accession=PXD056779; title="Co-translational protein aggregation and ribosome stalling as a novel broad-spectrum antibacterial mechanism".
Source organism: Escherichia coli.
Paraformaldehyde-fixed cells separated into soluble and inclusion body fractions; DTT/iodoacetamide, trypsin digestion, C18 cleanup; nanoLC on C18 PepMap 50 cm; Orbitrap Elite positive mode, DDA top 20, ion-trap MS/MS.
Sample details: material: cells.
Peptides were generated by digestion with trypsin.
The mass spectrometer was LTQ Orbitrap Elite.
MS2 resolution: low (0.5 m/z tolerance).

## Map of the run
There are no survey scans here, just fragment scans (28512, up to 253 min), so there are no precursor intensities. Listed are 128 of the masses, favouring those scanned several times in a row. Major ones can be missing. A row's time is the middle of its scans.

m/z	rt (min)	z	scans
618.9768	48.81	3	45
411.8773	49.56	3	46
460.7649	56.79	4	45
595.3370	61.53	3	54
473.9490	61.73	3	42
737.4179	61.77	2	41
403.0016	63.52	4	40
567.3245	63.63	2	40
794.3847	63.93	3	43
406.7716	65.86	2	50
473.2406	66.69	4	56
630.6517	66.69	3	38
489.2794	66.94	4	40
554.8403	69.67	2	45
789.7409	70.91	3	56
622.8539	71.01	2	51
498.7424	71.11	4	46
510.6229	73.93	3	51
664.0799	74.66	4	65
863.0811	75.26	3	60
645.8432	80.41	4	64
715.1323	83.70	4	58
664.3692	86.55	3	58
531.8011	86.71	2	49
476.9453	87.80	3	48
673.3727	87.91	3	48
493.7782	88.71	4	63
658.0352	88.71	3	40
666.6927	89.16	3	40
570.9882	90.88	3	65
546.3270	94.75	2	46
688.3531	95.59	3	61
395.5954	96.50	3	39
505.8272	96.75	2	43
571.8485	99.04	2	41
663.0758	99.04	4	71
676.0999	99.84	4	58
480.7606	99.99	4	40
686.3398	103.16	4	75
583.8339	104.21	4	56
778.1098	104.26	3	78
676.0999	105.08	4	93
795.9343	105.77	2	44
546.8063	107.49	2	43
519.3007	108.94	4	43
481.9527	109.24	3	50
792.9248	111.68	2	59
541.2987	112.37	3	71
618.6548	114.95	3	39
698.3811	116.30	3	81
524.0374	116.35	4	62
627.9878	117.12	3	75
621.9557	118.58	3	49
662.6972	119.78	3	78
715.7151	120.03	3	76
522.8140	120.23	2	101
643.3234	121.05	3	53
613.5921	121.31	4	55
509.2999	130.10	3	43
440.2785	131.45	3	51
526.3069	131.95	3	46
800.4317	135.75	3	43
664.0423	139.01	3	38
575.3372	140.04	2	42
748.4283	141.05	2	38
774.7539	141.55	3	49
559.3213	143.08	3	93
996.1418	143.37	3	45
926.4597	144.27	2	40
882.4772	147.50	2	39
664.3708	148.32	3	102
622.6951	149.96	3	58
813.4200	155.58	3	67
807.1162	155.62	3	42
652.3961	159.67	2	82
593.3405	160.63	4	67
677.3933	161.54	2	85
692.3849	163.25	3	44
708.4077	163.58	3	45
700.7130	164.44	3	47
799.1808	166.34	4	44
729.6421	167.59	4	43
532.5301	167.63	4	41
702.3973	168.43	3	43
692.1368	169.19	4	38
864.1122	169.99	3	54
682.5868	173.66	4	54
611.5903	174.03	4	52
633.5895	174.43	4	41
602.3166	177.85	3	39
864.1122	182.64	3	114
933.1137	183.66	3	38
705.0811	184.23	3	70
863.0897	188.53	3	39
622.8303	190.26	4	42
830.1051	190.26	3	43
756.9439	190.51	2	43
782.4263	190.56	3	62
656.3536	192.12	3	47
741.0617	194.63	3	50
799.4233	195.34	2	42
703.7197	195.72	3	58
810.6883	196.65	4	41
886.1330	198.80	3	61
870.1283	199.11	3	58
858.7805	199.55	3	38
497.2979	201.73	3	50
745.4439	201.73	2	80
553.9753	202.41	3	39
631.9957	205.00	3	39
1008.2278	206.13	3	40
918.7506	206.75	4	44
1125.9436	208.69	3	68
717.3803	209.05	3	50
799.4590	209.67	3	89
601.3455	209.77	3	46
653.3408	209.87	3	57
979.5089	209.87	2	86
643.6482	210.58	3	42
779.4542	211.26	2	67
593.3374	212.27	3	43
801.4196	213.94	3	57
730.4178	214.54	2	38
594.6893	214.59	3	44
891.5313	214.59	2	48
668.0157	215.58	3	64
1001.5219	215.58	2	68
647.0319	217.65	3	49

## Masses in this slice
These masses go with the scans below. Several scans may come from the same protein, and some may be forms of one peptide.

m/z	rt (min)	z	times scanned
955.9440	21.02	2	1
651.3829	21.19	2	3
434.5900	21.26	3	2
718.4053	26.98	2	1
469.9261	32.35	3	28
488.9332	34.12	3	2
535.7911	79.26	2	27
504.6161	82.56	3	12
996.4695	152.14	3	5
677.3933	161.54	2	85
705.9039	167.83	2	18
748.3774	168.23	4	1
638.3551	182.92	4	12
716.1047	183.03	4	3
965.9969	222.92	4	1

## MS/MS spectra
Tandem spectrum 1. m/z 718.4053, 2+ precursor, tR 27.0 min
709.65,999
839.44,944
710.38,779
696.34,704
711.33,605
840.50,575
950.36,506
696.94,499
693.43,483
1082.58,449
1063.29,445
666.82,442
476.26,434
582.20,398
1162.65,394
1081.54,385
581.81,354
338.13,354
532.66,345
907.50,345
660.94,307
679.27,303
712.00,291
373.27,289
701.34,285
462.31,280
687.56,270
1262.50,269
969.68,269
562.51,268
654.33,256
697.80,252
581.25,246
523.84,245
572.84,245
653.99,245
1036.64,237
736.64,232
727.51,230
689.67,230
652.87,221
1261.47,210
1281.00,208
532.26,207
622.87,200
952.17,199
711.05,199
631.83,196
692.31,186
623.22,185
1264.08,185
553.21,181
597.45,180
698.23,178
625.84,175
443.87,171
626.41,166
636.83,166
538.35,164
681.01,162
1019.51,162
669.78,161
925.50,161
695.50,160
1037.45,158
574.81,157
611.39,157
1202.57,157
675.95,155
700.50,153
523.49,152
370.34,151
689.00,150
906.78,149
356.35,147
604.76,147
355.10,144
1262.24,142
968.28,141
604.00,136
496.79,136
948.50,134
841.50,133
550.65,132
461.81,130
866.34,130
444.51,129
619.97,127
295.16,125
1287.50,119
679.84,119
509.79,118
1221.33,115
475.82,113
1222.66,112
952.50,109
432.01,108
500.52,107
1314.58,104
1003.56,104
Candidate: PTRLEESHIVVR
P(correct): 99%
From: Alpha-galactosidase (melA, P06720)
Assigned peaks: b3-NH3 at 338.13 | b3 at 355.10 | y3 at 373.27 | b10 2+ at 581.81 | b5 at 597.45 | y5 at 623.22 | precursor-H2O 2+ at 709.65 | y6 at 710.38 | y7 at 839.44 | y7 isotope at 840.50 | b8 at 950.36 | y8 at 968.28 | y9 at 1081.54 | b10 at 1162.65

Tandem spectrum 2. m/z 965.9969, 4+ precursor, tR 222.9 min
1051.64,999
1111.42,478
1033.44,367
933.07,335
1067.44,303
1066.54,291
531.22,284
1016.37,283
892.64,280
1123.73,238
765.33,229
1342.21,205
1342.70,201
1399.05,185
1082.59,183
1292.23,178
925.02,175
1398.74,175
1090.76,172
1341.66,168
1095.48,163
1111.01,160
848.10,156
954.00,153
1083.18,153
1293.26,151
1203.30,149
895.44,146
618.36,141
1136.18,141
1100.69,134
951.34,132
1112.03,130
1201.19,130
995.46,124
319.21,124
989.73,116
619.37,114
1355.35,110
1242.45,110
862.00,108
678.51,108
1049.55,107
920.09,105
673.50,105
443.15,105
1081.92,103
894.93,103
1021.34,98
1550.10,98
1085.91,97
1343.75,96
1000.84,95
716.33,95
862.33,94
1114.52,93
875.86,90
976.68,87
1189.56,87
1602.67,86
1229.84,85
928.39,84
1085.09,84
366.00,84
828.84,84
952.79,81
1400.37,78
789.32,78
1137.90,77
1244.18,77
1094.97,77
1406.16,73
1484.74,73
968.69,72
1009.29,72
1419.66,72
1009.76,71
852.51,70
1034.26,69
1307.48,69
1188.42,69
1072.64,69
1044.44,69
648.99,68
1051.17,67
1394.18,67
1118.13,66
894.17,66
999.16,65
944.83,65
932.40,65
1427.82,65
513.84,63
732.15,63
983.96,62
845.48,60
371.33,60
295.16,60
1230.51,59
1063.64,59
Candidate: LFDDAGLILVDFKLEFGLYKGEVVLGDEFSPDGSR
P(correct): 99%
From: Phosphoribosylaminoimidazole-succinocarboxamide synthase (purC, P0A7D9)
Assigned peaks: y3 at 319.21 | y5 at 531.22 | y6 at 618.36 | b7 at 732.15 | y7 at 765.33 | b23 3+ at 862.00 | y17 2+ at 928.39 | y26 3+ at 968.69 | y9 at 1009.29 | y10 at 1066.54 | y29 3+ or b29 3+ at 1081.92 | b19 2+ at 1085.91 | y30 3+ at 1100.69 | b34 3+ at 1229.84 | b23 2+ at 1292.23 | b24 2+ at 1342.21 | b25 2+ at 1398.74

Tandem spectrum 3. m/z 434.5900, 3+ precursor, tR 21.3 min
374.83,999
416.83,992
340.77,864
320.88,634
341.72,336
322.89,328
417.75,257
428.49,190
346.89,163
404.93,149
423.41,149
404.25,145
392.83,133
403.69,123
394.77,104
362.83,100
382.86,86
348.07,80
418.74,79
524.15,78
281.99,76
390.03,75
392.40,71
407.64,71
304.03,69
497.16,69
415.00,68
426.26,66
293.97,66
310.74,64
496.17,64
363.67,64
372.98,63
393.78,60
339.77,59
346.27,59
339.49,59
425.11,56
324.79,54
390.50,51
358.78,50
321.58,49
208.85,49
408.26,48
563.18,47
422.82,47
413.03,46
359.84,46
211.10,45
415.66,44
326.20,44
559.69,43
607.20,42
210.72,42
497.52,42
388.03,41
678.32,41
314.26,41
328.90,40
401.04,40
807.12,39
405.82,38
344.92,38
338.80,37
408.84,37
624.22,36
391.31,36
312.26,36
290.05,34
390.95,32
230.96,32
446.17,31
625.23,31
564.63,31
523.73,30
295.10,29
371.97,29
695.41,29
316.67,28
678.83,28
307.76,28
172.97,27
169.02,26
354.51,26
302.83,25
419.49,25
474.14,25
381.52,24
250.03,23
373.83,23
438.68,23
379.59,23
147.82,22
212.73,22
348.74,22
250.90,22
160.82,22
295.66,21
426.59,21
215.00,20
Candidate: VRHTLAQALHR
P(correct): 99%
From: Asparagine--tRNA ligase (asnS, P0A8M0)
Assigned peaks: y2 at 312.26 | b7-H2O 2+ at 394.77 | b7 2+ at 403.69 | y7 2+ at 404.93 | precursor-H2O 3+ at 428.49 | y6 at 695.41

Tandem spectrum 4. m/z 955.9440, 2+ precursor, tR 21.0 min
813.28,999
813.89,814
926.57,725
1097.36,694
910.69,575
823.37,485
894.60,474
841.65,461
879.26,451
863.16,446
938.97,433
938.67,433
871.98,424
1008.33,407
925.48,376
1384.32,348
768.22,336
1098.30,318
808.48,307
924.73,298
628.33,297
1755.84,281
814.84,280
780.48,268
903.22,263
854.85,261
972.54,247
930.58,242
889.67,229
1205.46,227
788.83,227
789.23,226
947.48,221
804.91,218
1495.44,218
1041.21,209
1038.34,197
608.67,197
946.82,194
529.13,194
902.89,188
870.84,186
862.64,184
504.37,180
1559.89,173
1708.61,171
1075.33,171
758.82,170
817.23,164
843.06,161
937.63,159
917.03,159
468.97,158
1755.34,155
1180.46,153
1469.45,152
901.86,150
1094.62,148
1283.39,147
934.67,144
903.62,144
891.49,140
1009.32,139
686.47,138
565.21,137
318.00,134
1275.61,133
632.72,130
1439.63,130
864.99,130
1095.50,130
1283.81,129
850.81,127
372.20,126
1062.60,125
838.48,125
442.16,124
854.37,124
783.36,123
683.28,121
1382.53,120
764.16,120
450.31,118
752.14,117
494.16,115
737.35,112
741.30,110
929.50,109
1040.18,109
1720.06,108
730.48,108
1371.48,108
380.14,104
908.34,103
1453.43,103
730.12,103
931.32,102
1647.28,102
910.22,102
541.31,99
Candidate: IGDRVSGEGHITC[+57.0215]GHC[+57.0215]R
P(correct): 99%
From: L-threonine 3-dehydrogenase (tdh, Q8XEJ1)
Assigned peaks: y2-NH3 at 318.00 | b4 at 442.16 | y4 at 529.13 | b5 at 541.31 | b6 at 628.33 | y14 2+ at 813.28 | b9-NH3 at 854.37 | y15 2+ at 870.84 | y7 at 903.22 | precursor-H2O 2+ at 946.82 | b10 at 1008.33 | b10 isotope at 1009.32 | y8 at 1040.18 | y9 at 1097.36 | y9 isotope at 1098.30 | b12-NH3 at 1205.46 | y11 at 1283.39 | b13 at 1382.53 | b14 at 1439.63 | y13 at 1469.45

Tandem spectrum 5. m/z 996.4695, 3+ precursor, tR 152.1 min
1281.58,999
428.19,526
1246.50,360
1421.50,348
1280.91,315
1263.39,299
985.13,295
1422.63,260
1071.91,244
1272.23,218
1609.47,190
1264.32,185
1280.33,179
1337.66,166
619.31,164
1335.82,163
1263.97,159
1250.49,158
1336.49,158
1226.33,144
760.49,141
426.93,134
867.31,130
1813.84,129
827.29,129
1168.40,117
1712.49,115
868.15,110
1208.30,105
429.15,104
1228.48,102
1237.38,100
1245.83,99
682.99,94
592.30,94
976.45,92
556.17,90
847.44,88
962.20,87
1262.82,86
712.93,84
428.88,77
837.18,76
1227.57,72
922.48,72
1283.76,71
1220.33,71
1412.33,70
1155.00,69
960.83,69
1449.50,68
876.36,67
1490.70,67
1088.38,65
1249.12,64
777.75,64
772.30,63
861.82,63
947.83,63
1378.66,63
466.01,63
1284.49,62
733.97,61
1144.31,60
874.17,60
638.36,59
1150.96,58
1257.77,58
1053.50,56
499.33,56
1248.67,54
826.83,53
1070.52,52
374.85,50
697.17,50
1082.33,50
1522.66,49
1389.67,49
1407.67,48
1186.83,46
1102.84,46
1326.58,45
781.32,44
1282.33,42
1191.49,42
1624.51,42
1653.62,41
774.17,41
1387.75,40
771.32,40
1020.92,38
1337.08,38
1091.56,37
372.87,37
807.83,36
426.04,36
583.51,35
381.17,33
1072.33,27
Candidate: GANFDKYAGQ[+0.9840]DIVSNASC[+57.0215]TTNC[+57.0215]LAPLAK
P(correct): 55%
Lower-ranked matches: GAN[+0.9840]FDKYAGQDIVSNASC[+57.0215]TTNC[+57.0215]LAPLAK (30%); something else (15%)
From: Glyceraldehyde-3-phosphate dehydrogenase A (gapA, P0A9B4)
Assigned peaks (first sequence): y4 at 428.19 | y5 at 499.33 | y7 at 772.30 | b16 2+ at 827.29 | b8 at 867.31 | b10 at 1053.50 | y10-H2O at 1070.52 | b11 at 1168.40 | y11 at 1248.67 | b12-H2O at 1263.39 | b24 2+ at 1280.91 | b12 at 1281.58 | y12 at 1335.82 | y13-NH3 at 1389.67 | b27 2+ at 1421.50

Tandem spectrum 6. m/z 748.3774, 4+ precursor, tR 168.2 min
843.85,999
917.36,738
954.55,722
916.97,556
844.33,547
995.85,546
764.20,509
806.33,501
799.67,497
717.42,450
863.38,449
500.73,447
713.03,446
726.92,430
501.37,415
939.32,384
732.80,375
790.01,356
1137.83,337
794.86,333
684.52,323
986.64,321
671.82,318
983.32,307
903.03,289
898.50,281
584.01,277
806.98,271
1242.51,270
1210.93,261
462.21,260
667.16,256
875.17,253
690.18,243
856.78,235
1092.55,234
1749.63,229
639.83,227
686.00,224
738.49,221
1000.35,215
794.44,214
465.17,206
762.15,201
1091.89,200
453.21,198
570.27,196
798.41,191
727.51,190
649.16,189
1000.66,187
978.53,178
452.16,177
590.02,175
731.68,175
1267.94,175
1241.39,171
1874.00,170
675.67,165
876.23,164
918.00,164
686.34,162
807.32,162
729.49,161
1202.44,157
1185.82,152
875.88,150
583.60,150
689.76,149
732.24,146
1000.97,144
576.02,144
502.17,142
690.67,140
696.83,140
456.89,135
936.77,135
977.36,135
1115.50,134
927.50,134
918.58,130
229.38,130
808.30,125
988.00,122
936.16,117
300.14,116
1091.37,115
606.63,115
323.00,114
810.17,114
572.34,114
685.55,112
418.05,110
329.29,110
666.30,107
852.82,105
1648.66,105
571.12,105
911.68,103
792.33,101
Candidate: KLGYFVTESSEHFAEYTPWFIKPGR isolated at M+1
P(correct): 99%
From: Alpha-galactosidase (melA, P06720)
Assigned peaks: y4 2+ at 229.38 | y3 at 329.29 | b4 at 462.21 | y8 2+ at 500.73 | y5 at 570.27 | b12 2+ at 690.18 | y6 at 717.42 | y12 2+ at 732.80 | b14-H2O 2+ at 790.01 | b7-NH3 at 792.33 | y20 3+ at 794.86 | y13 2+ at 806.33 | y21 3+ at 843.85 | b15 2+ at 863.38 | y14 2+ at 875.17 | y23 3+ at 916.97 | b16-H2O 2+ at 936.16 | y15 2+ or b24 3+ at 939.32 | y24 3+ at 954.55 | y16 2+ at 983.32 | b17-H2O 2+ at 986.64 | b17 2+ at 995.85 | y8 at 1000.35 | y18 2+ at 1091.37 | b20 2+ at 1210.93

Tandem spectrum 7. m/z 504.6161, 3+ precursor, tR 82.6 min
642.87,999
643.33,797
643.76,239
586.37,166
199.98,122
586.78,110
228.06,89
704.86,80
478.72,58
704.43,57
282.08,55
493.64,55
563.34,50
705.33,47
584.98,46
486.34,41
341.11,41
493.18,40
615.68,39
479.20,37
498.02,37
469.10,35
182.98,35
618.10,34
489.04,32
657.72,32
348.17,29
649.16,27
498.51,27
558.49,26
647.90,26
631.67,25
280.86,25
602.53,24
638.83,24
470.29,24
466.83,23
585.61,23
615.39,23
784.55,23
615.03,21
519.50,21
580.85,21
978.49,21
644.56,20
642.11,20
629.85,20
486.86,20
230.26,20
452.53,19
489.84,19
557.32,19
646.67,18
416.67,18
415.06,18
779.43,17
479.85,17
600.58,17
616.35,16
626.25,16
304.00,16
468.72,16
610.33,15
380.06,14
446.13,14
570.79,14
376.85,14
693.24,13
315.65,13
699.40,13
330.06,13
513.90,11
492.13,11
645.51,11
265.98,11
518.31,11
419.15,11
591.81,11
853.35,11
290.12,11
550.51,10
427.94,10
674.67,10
Candidate: NILGDVFHREALK
P(correct): 99%
From: Alpha-galactosidase (melA, P06720)
Assigned peaks: a2 or b4 2+ at 199.98 | b2 at 228.06 | b3 at 341.11 | y10 2+ at 586.37 | y11 2+ at 642.87

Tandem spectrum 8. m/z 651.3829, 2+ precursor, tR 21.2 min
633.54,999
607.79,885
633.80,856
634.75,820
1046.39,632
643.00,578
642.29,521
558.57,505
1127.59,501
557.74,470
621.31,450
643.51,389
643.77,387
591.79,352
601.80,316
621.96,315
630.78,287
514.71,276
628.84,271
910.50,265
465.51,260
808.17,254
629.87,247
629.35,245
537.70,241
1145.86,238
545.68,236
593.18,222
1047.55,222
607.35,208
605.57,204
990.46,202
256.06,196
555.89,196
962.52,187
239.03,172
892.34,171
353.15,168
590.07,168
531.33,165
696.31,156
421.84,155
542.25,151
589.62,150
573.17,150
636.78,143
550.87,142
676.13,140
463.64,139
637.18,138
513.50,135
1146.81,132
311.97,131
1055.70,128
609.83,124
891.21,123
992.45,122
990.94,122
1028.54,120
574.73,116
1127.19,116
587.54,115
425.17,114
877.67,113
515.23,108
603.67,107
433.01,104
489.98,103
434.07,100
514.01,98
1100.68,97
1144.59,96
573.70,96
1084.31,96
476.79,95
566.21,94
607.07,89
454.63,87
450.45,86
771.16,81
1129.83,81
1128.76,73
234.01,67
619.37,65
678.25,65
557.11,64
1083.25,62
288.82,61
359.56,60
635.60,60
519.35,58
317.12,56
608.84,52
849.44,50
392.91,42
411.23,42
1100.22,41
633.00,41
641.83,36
Candidate: VRHTLAQALHR
P(correct): 99%
From: Asparagine--tRNA ligase (asnS, P0A8M0)
Assigned peaks: b2-NH3 at 239.03 | b2 at 256.06 | y2 at 311.97 | b3 at 392.91 | y3 at 425.17 | y10 2+ at 601.80 | b5 at 607.35 | precursor-H2O 2+ at 642.29 | a8 at 849.44 | b9 at 990.46 | y9 at 1046.39 | y9 isotope at 1047.55 | b10 at 1127.59 | b10 isotope at 1128.76

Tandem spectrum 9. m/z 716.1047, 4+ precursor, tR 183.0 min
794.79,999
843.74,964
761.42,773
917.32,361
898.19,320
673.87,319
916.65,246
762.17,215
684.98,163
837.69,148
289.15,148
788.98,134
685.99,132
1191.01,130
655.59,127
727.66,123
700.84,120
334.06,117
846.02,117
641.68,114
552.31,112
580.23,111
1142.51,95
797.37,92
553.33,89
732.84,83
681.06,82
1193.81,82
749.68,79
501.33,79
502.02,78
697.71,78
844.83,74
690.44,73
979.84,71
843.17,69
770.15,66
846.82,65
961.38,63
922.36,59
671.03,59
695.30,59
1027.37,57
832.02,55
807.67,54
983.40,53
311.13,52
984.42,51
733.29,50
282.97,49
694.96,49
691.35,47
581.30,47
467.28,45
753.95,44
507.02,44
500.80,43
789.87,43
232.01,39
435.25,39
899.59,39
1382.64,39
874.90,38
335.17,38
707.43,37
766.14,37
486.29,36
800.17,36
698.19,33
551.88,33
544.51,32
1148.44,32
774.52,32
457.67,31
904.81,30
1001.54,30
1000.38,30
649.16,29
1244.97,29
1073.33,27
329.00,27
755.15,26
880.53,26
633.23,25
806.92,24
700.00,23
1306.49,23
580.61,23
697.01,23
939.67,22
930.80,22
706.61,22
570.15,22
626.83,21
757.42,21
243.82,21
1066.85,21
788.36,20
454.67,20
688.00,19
Candidate: LGYFVTESSEHFAEYTPWFIKPGR
P(correct): 99%
From: Alpha-galactosidase (melA, P06720)
Assigned peaks: y2 at 232.01 | b3 at 334.06 | y5-H2O or a5 at 552.31 | b5 at 580.23 | y17 3+ at 684.98 | y18 3+ at 727.66 | y12 2+ at 732.84 | y19 3+ at 761.42 | y20 3+ at 794.79 | y13-H2O 2+ at 797.37 | y21 3+ at 843.74 | y22 3+ at 898.19 | y15 2+ at 939.67 | y20 2+ at 1191.01

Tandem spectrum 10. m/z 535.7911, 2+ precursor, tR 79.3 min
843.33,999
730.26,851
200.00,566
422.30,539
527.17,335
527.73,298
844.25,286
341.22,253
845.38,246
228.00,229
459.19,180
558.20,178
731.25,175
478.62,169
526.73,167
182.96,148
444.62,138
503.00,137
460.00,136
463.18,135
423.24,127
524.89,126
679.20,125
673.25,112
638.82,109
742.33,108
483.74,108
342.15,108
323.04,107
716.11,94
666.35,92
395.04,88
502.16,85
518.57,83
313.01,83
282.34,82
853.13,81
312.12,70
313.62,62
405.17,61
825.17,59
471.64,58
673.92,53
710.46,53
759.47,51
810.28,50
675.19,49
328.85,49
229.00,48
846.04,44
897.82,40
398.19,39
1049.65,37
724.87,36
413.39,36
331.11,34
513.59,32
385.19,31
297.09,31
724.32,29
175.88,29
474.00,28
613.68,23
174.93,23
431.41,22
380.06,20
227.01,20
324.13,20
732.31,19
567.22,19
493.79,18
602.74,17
Compared with scan 7, the neutral mass is about 441.26 Da lighter. Shared peaks include that scan's b2 and b3. Moved by the same mass, divided by the ion's charge: that scan's y11 2+ to 422.30 (y7 2+ here).
Candidate: NILGDVFHR
P(correct): 99%
From: Alpha-galactosidase (melA, P06720)
Assigned peaks: y1 at 174.93 | a2 at 200.00 | b2 at 228.00 | y2 at 312.12 | a3 at 313.01 | b3-H2O at 323.04 | b3 at 341.22 | b4-H2O at 380.06 | b4 at 398.19 | y7 2+ at 422.30 | y3 at 459.19 | y8 2+ at 478.62 | precursor-H2O 2+ at 527.17 | y4 at 558.20 | y5 at 673.25 | y6 at 730.26 | y6 isotope at 731.25 | b7-NH3 at 742.33 | y7 at 843.33 | y7 isotope at 844.25

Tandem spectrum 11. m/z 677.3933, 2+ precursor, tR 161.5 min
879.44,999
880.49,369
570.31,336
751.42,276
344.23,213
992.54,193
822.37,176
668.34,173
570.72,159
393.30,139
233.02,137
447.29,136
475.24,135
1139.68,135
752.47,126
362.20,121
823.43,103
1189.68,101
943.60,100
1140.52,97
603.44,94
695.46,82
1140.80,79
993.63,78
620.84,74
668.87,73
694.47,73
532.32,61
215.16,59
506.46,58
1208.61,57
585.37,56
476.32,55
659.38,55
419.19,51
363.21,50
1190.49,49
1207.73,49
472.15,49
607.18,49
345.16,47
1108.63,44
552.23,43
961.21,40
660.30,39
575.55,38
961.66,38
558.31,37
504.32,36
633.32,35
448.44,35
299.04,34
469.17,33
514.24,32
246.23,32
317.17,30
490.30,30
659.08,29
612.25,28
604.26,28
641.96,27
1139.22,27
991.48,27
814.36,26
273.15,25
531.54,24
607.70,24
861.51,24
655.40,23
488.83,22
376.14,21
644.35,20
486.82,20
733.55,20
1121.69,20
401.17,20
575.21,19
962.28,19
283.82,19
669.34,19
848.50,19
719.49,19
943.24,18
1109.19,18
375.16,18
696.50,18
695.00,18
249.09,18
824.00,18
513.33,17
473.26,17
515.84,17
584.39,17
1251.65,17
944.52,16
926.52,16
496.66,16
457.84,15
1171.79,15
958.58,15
Candidate: ITFIGAGSTIFVK
P(correct): 99%
From: Alpha-galactosidase (melA, P06720)
Assigned peaks: b2 at 215.16 | y2 at 246.23 | b3-H2O at 344.23 | b3 at 362.20 | y3 at 393.30 | a4 at 447.29 | b4 at 475.24 | b4 isotope at 476.32 | a5 at 504.32 | y4 at 506.46 | b5-H2O at 514.24 | b5 at 532.32 | y11 2+ at 570.31 | b6-H2O at 585.37 | b6 at 603.44 | b6 isotope at 604.26 | y12 2+ at 620.84 | precursor-H2O 2+ at 668.34 | y6 at 694.47 | y7 at 751.42 | y7 isotope at 752.47 | y8 at 822.37 | y8 isotope at 823.43 | y9-H2O at 861.51 | y9 at 879.44 | y9 isotope at 880.49 | b10-H2O at 943.60 | b10-H2O isotope at 944.52 | b10 at 961.66 | y10 at 992.54 | y10 isotope at 993.63 | b11 at 1108.63 | y11 at 1139.68 | y11 isotope at 1140.52 | b12-H2O at 1189.68 | b12-H2O isotope at 1190.49 | b12 at 1207.73

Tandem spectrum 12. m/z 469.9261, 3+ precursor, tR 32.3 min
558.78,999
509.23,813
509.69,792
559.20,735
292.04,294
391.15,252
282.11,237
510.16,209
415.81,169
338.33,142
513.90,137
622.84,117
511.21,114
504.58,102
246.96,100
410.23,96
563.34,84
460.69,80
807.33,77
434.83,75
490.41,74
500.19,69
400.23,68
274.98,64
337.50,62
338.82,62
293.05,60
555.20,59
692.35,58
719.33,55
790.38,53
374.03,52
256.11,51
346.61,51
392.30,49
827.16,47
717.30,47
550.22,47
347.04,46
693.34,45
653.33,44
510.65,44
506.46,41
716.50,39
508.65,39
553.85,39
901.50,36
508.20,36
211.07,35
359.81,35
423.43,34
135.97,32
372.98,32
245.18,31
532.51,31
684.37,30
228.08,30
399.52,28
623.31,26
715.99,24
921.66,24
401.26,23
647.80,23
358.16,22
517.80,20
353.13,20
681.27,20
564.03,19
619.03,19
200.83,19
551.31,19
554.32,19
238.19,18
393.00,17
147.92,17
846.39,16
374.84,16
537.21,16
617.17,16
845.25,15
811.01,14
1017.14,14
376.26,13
Candidate: YKVPLDEYPKR
P(correct): 99%
From: Alpha-galactosidase (melA, P06720)
Assigned peaks: y4 2+ at 282.11 | b2 at 292.04 | y5 2+ at 346.61 | b3 at 391.15 | b3 isotope at 392.30 | y3 at 400.23 | y3 isotope at 401.26 | y10 3+ at 415.81 | y7 2+ at 460.69 | b8 2+ at 504.58 | y8 2+ at 509.23 | y9 2+ at 558.78 | y4 at 563.34 | y10 2+ at 622.84 | y5 at 692.35 | y6 at 807.33

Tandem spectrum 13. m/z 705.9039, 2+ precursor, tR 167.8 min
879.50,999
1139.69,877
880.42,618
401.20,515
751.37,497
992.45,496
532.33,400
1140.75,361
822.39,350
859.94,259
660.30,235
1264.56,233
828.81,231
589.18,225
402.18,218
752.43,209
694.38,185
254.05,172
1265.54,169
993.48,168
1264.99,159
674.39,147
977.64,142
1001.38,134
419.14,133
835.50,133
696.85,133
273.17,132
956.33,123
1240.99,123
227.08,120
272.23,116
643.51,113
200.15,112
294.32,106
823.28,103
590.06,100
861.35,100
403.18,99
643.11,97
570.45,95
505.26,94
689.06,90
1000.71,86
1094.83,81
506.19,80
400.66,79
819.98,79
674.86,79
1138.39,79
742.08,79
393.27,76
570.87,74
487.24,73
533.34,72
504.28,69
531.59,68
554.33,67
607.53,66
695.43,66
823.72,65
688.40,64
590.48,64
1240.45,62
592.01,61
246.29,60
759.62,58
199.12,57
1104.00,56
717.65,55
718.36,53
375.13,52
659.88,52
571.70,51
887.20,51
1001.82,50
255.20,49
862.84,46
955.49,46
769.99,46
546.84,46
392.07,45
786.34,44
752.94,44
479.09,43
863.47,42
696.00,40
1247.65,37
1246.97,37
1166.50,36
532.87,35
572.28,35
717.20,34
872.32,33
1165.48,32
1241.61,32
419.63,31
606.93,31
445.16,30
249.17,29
Relative to scan 11, this peptide measures about 57.02 Da heavier. Recurring here: scan 11's y3, y6, y7, y8, y9, y10, y11 and y11 2+. Moved by the same mass: scan 11's b2 to 272.23, b3 to 419.14, b4 to 532.33, b5 to 589.18, b6 to 660.30.
Candidate: [+57.0215]-ITFIGAGSTIFVK
P(correct): 75%
Lower-ranked matches: something else (25%)
From: Alpha-galactosidase (melA, P06720), if the peptide is right
Assigned peaks: y2 at 246.29 | b2-H2O at 254.05 | b2 at 272.23 | y3-H2O at 375.13 | y3 at 393.27 | b3-H2O at 401.20 | b3 at 419.14 | a4 at 504.28 | b4 at 532.33 | y11 2+ at 570.45 | b5 at 589.18 | b5 isotope at 590.06 | b6 at 660.30 | y6 at 694.38 | y6 isotope at 695.43 | precursor-H2O 2+ at 696.85 | b7 at 717.20 | y7 at 751.37 | y7 isotope at 752.43 | b8-H2O at 786.34 | y8 at 822.39 | y8 isotope at 823.28 | y9-H2O at 861.35 | y9 at 879.50 | y9 isotope at 880.42 | y10 at 992.45 | y10 isotope at 993.48 | y11 at 1139.69 | y11 isotope at 1140.75 | b11 at 1165.48 | b12 at 1264.56

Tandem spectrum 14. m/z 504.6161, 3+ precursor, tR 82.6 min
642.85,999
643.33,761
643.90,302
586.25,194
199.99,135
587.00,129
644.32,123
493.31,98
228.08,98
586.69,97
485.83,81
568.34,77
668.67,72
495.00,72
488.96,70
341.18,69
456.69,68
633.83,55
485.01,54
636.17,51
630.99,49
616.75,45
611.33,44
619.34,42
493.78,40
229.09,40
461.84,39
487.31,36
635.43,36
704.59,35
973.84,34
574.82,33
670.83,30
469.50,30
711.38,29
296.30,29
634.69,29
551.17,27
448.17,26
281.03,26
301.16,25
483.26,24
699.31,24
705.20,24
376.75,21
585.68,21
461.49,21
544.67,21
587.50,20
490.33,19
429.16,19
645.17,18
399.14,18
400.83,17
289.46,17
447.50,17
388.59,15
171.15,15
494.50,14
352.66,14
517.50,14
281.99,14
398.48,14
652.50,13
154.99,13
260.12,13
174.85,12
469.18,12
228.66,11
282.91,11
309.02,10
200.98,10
Same precursor as scan 7 and at about the same time. The peaks in common include that scan's b2, b3, y10 2+ and y11 2+.
Candidate: NILGDVFHREALK
P(correct): 99%
From: Alpha-galactosidase (melA, P06720)
Assigned peaks: a2 or b4 2+ at 199.99 | b2 at 228.08 | b3 at 341.18 | y10 2+ at 586.25 | y11 2+ at 642.85 | y12 2+ at 699.31

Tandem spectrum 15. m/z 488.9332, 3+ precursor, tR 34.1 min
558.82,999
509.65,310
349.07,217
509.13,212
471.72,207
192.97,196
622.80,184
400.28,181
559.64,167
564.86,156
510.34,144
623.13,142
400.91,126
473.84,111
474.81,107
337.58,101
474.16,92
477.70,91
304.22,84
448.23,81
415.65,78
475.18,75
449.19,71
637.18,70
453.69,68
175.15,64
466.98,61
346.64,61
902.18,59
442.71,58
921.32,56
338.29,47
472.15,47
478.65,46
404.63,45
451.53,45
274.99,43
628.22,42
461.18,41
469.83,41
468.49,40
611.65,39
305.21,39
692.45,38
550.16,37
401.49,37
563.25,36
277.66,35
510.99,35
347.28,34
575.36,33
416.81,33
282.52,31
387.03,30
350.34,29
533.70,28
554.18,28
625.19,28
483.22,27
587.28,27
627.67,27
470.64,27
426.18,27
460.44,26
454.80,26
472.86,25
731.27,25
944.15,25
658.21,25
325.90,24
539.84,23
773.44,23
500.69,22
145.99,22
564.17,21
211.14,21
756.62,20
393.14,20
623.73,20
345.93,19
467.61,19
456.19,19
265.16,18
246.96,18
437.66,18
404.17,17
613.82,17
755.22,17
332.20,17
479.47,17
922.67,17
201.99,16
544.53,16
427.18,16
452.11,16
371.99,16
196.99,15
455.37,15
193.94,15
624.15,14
Against scan 12, the neutral mass is about 57.02 Da heavier. Shared peaks include that scan's y3, y4, y5, y8 2+, y9 2+ and y10 2+. Moved by the same mass: scan 12's b2 to 349.07, b3 to 448.23.
Candidate: [+57.0215]-YKVPLDEYPKR
P(correct): 85%
Lower-ranked matches: something else (15%)
From: Alpha-galactosidase (melA, P06720)
Assigned peaks: a1 at 192.97 | y5-H2O 2+ at 337.58 | b2 at 349.07 | y3 at 400.28 | b3 at 448.23 | y8 2+ at 509.65 | y9 2+ at 558.82 | y4 at 563.25 | y10 2+ at 622.80 | y5 at 692.45 | b6 at 773.44

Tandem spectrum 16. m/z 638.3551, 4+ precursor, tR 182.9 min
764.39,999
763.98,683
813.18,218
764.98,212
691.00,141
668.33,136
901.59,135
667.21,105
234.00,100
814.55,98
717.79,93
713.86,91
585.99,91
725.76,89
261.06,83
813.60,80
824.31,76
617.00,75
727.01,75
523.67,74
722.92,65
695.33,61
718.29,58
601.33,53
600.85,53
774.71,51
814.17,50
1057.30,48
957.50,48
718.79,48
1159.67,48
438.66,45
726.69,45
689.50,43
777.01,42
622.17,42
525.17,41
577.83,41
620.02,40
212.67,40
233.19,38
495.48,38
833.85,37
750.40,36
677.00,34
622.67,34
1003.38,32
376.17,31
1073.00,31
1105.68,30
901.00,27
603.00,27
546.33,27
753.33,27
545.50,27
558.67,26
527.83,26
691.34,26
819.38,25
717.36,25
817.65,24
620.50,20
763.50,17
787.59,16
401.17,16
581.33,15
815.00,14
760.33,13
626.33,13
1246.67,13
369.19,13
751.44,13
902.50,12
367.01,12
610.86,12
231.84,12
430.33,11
Candidate: IFDFVKPGVITGDDVQKVFQVAK
P(correct): 99%
From: Fructose-bisphosphate aldolase class 2 (fbaA, P0AB72)
Assigned peaks: b2 at 261.06 | b3 at 376.17 | b5 at 622.17 | y12 2+ at 667.21 | y6 at 691.34 | b13 2+ at 695.33 | y13 2+ at 717.79 | y20 3+ at 725.76 | b6 at 750.40 | b6 isotope at 751.44 | y21 3+ at 764.39 | y22 3+ at 813.18 | y7 at 819.38 | y17 2+ at 901.00 | b9 at 1003.38

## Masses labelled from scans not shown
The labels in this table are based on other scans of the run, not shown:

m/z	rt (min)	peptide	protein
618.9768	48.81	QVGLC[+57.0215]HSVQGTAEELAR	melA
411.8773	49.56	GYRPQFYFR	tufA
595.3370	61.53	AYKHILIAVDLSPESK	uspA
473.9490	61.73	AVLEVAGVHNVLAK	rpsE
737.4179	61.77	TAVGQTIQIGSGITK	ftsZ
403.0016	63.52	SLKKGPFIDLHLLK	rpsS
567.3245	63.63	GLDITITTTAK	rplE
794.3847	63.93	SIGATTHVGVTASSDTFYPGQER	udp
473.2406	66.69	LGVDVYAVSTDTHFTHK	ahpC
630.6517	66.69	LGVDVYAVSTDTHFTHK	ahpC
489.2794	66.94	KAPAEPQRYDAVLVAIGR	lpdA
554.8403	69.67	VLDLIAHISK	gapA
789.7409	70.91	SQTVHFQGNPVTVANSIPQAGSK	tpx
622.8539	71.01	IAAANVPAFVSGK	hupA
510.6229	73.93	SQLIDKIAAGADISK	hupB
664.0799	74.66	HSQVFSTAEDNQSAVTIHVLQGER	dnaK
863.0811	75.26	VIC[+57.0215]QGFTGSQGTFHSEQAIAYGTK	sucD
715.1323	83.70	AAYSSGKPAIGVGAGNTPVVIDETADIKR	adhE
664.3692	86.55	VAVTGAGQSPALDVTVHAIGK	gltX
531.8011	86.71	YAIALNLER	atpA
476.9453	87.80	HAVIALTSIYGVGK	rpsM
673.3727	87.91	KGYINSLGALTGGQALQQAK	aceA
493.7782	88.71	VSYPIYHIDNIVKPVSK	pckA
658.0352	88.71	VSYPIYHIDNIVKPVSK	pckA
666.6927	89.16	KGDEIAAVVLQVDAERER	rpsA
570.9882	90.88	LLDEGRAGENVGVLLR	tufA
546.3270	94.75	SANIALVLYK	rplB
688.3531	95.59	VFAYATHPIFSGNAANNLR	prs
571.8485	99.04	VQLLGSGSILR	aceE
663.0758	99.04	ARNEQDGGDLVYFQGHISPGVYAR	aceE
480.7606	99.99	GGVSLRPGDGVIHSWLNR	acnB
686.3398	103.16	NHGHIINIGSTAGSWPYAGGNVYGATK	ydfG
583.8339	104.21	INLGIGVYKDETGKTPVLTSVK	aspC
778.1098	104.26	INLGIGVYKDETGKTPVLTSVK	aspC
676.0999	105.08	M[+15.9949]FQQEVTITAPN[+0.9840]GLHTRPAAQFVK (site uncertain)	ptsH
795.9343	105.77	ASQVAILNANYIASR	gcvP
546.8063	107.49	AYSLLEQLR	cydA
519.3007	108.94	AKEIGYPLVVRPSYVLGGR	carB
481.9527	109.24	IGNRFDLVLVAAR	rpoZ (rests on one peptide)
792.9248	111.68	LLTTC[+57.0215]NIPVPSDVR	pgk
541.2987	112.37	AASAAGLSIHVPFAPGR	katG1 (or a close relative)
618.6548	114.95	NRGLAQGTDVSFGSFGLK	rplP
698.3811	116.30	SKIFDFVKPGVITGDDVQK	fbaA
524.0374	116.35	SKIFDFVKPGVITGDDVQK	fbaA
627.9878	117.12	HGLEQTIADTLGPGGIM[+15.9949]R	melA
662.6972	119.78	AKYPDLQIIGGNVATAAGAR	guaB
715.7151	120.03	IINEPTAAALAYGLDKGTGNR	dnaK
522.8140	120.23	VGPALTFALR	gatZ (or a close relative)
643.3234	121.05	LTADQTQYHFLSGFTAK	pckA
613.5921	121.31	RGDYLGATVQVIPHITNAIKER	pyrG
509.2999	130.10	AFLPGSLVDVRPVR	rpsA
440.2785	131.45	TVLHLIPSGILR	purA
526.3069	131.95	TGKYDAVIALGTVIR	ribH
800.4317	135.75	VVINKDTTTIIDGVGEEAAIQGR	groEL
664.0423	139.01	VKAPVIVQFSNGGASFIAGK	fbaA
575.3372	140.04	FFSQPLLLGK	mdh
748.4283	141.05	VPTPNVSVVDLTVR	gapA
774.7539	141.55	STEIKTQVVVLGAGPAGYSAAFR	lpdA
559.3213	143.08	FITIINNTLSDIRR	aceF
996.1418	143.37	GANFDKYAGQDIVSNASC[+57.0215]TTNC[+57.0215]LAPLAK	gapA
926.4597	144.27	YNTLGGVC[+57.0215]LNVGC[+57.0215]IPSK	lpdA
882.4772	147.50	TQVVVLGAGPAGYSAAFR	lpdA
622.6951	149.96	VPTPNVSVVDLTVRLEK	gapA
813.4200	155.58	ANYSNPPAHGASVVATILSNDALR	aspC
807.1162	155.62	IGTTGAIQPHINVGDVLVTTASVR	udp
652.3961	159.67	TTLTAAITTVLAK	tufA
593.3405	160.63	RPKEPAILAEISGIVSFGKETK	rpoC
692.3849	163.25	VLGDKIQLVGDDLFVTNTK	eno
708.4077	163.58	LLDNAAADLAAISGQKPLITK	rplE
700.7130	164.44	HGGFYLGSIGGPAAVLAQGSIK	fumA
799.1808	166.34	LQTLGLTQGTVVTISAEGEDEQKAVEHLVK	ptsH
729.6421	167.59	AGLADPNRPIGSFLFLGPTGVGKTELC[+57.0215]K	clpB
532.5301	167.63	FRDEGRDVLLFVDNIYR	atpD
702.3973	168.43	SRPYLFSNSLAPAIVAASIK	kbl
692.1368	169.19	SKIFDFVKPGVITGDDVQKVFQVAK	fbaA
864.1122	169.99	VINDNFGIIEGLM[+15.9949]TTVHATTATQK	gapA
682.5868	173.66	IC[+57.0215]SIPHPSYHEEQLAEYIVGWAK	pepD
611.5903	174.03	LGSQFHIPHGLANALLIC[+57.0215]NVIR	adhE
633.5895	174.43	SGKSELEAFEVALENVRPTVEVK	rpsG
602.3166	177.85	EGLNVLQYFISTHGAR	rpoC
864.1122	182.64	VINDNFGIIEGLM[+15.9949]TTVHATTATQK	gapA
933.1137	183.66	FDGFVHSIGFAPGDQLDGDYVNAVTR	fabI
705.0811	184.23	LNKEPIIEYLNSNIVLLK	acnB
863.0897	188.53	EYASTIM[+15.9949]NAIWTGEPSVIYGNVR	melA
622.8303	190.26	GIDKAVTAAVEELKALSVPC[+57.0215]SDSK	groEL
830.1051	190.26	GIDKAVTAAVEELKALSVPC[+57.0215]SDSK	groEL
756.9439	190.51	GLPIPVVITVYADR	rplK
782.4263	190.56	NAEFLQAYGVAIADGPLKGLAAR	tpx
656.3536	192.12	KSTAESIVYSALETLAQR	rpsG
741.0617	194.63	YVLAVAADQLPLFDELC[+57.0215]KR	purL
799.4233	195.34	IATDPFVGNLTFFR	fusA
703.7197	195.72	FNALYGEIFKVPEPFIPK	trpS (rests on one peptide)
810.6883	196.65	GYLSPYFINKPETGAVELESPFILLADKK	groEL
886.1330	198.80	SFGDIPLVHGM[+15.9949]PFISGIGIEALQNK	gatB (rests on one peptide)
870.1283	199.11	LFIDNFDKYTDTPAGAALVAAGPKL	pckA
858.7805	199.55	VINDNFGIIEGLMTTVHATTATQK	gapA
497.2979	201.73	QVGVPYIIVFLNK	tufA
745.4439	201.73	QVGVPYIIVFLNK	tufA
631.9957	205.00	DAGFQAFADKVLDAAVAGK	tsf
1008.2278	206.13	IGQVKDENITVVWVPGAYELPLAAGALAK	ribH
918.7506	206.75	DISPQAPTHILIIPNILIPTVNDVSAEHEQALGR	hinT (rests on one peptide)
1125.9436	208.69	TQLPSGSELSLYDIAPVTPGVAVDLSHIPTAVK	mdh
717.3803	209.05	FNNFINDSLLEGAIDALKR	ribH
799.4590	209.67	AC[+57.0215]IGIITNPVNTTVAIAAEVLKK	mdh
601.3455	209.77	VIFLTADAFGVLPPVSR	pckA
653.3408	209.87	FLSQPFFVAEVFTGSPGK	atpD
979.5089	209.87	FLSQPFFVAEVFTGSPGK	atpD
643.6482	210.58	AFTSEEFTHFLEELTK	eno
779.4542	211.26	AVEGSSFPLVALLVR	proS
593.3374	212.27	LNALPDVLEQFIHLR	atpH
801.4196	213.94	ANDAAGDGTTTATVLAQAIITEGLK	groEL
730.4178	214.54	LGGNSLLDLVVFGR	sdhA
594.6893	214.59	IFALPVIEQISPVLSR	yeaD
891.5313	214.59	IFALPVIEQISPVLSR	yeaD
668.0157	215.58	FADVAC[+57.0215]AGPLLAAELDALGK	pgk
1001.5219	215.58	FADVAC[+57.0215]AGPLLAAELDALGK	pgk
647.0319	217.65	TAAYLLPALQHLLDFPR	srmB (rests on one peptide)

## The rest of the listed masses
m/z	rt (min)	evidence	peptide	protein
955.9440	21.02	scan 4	IGDRVSGEGHITC[+57.0215]GHC[+57.0215]R	tdh
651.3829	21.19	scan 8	VRHTLAQALHR	asnS
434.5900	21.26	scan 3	VRHTLAQALHR	asnS
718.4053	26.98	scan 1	PTRLEESHIVVR	melA
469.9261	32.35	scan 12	YKVPLDEYPKR	melA
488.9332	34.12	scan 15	[+57.0215]-YKVPLDEYPKR	melA
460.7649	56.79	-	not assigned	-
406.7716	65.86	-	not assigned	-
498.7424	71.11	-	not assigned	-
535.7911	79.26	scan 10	NILGDVFHR	melA
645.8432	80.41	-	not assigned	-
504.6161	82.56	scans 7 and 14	NILGDVFHREALK	melA
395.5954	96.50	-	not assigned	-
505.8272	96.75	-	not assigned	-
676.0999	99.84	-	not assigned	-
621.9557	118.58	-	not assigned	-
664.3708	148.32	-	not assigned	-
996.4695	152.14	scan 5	GANFDKYAGQ[+0.9840]DIVSNASC[+57.0215]TTNC[+57.0215]LAPLAK (site uncertain)	gapA
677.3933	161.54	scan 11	ITFIGAGSTIFVK	melA
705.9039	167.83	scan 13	[+57.0215]-ITFIGAGSTIFVK (uncertain)	melA, if the peptide is right
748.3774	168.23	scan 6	KLGYFVTESSEHFAEYTPWFIKPGR isolated at M+1	melA
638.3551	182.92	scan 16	IFDFVKPGVITGDDVQKVFQVAK	fbaA
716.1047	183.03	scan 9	LGYFVTESSEHFAEYTPWFIKPGR	melA
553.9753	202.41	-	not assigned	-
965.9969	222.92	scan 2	LFDDAGLILVDFKLEFGLYKGEVVLGDEFSPDGSR	purC

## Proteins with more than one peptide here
- Scans 1, 6, 7, 9, 10, 11, 12, 14 and 15: 7 peptides of Alpha-galactosidase (melA, P06720). These scans cover residues 7-32, 43-54, 257-281 and 288-298 of its 451 residues. Scan 13 may belong here too.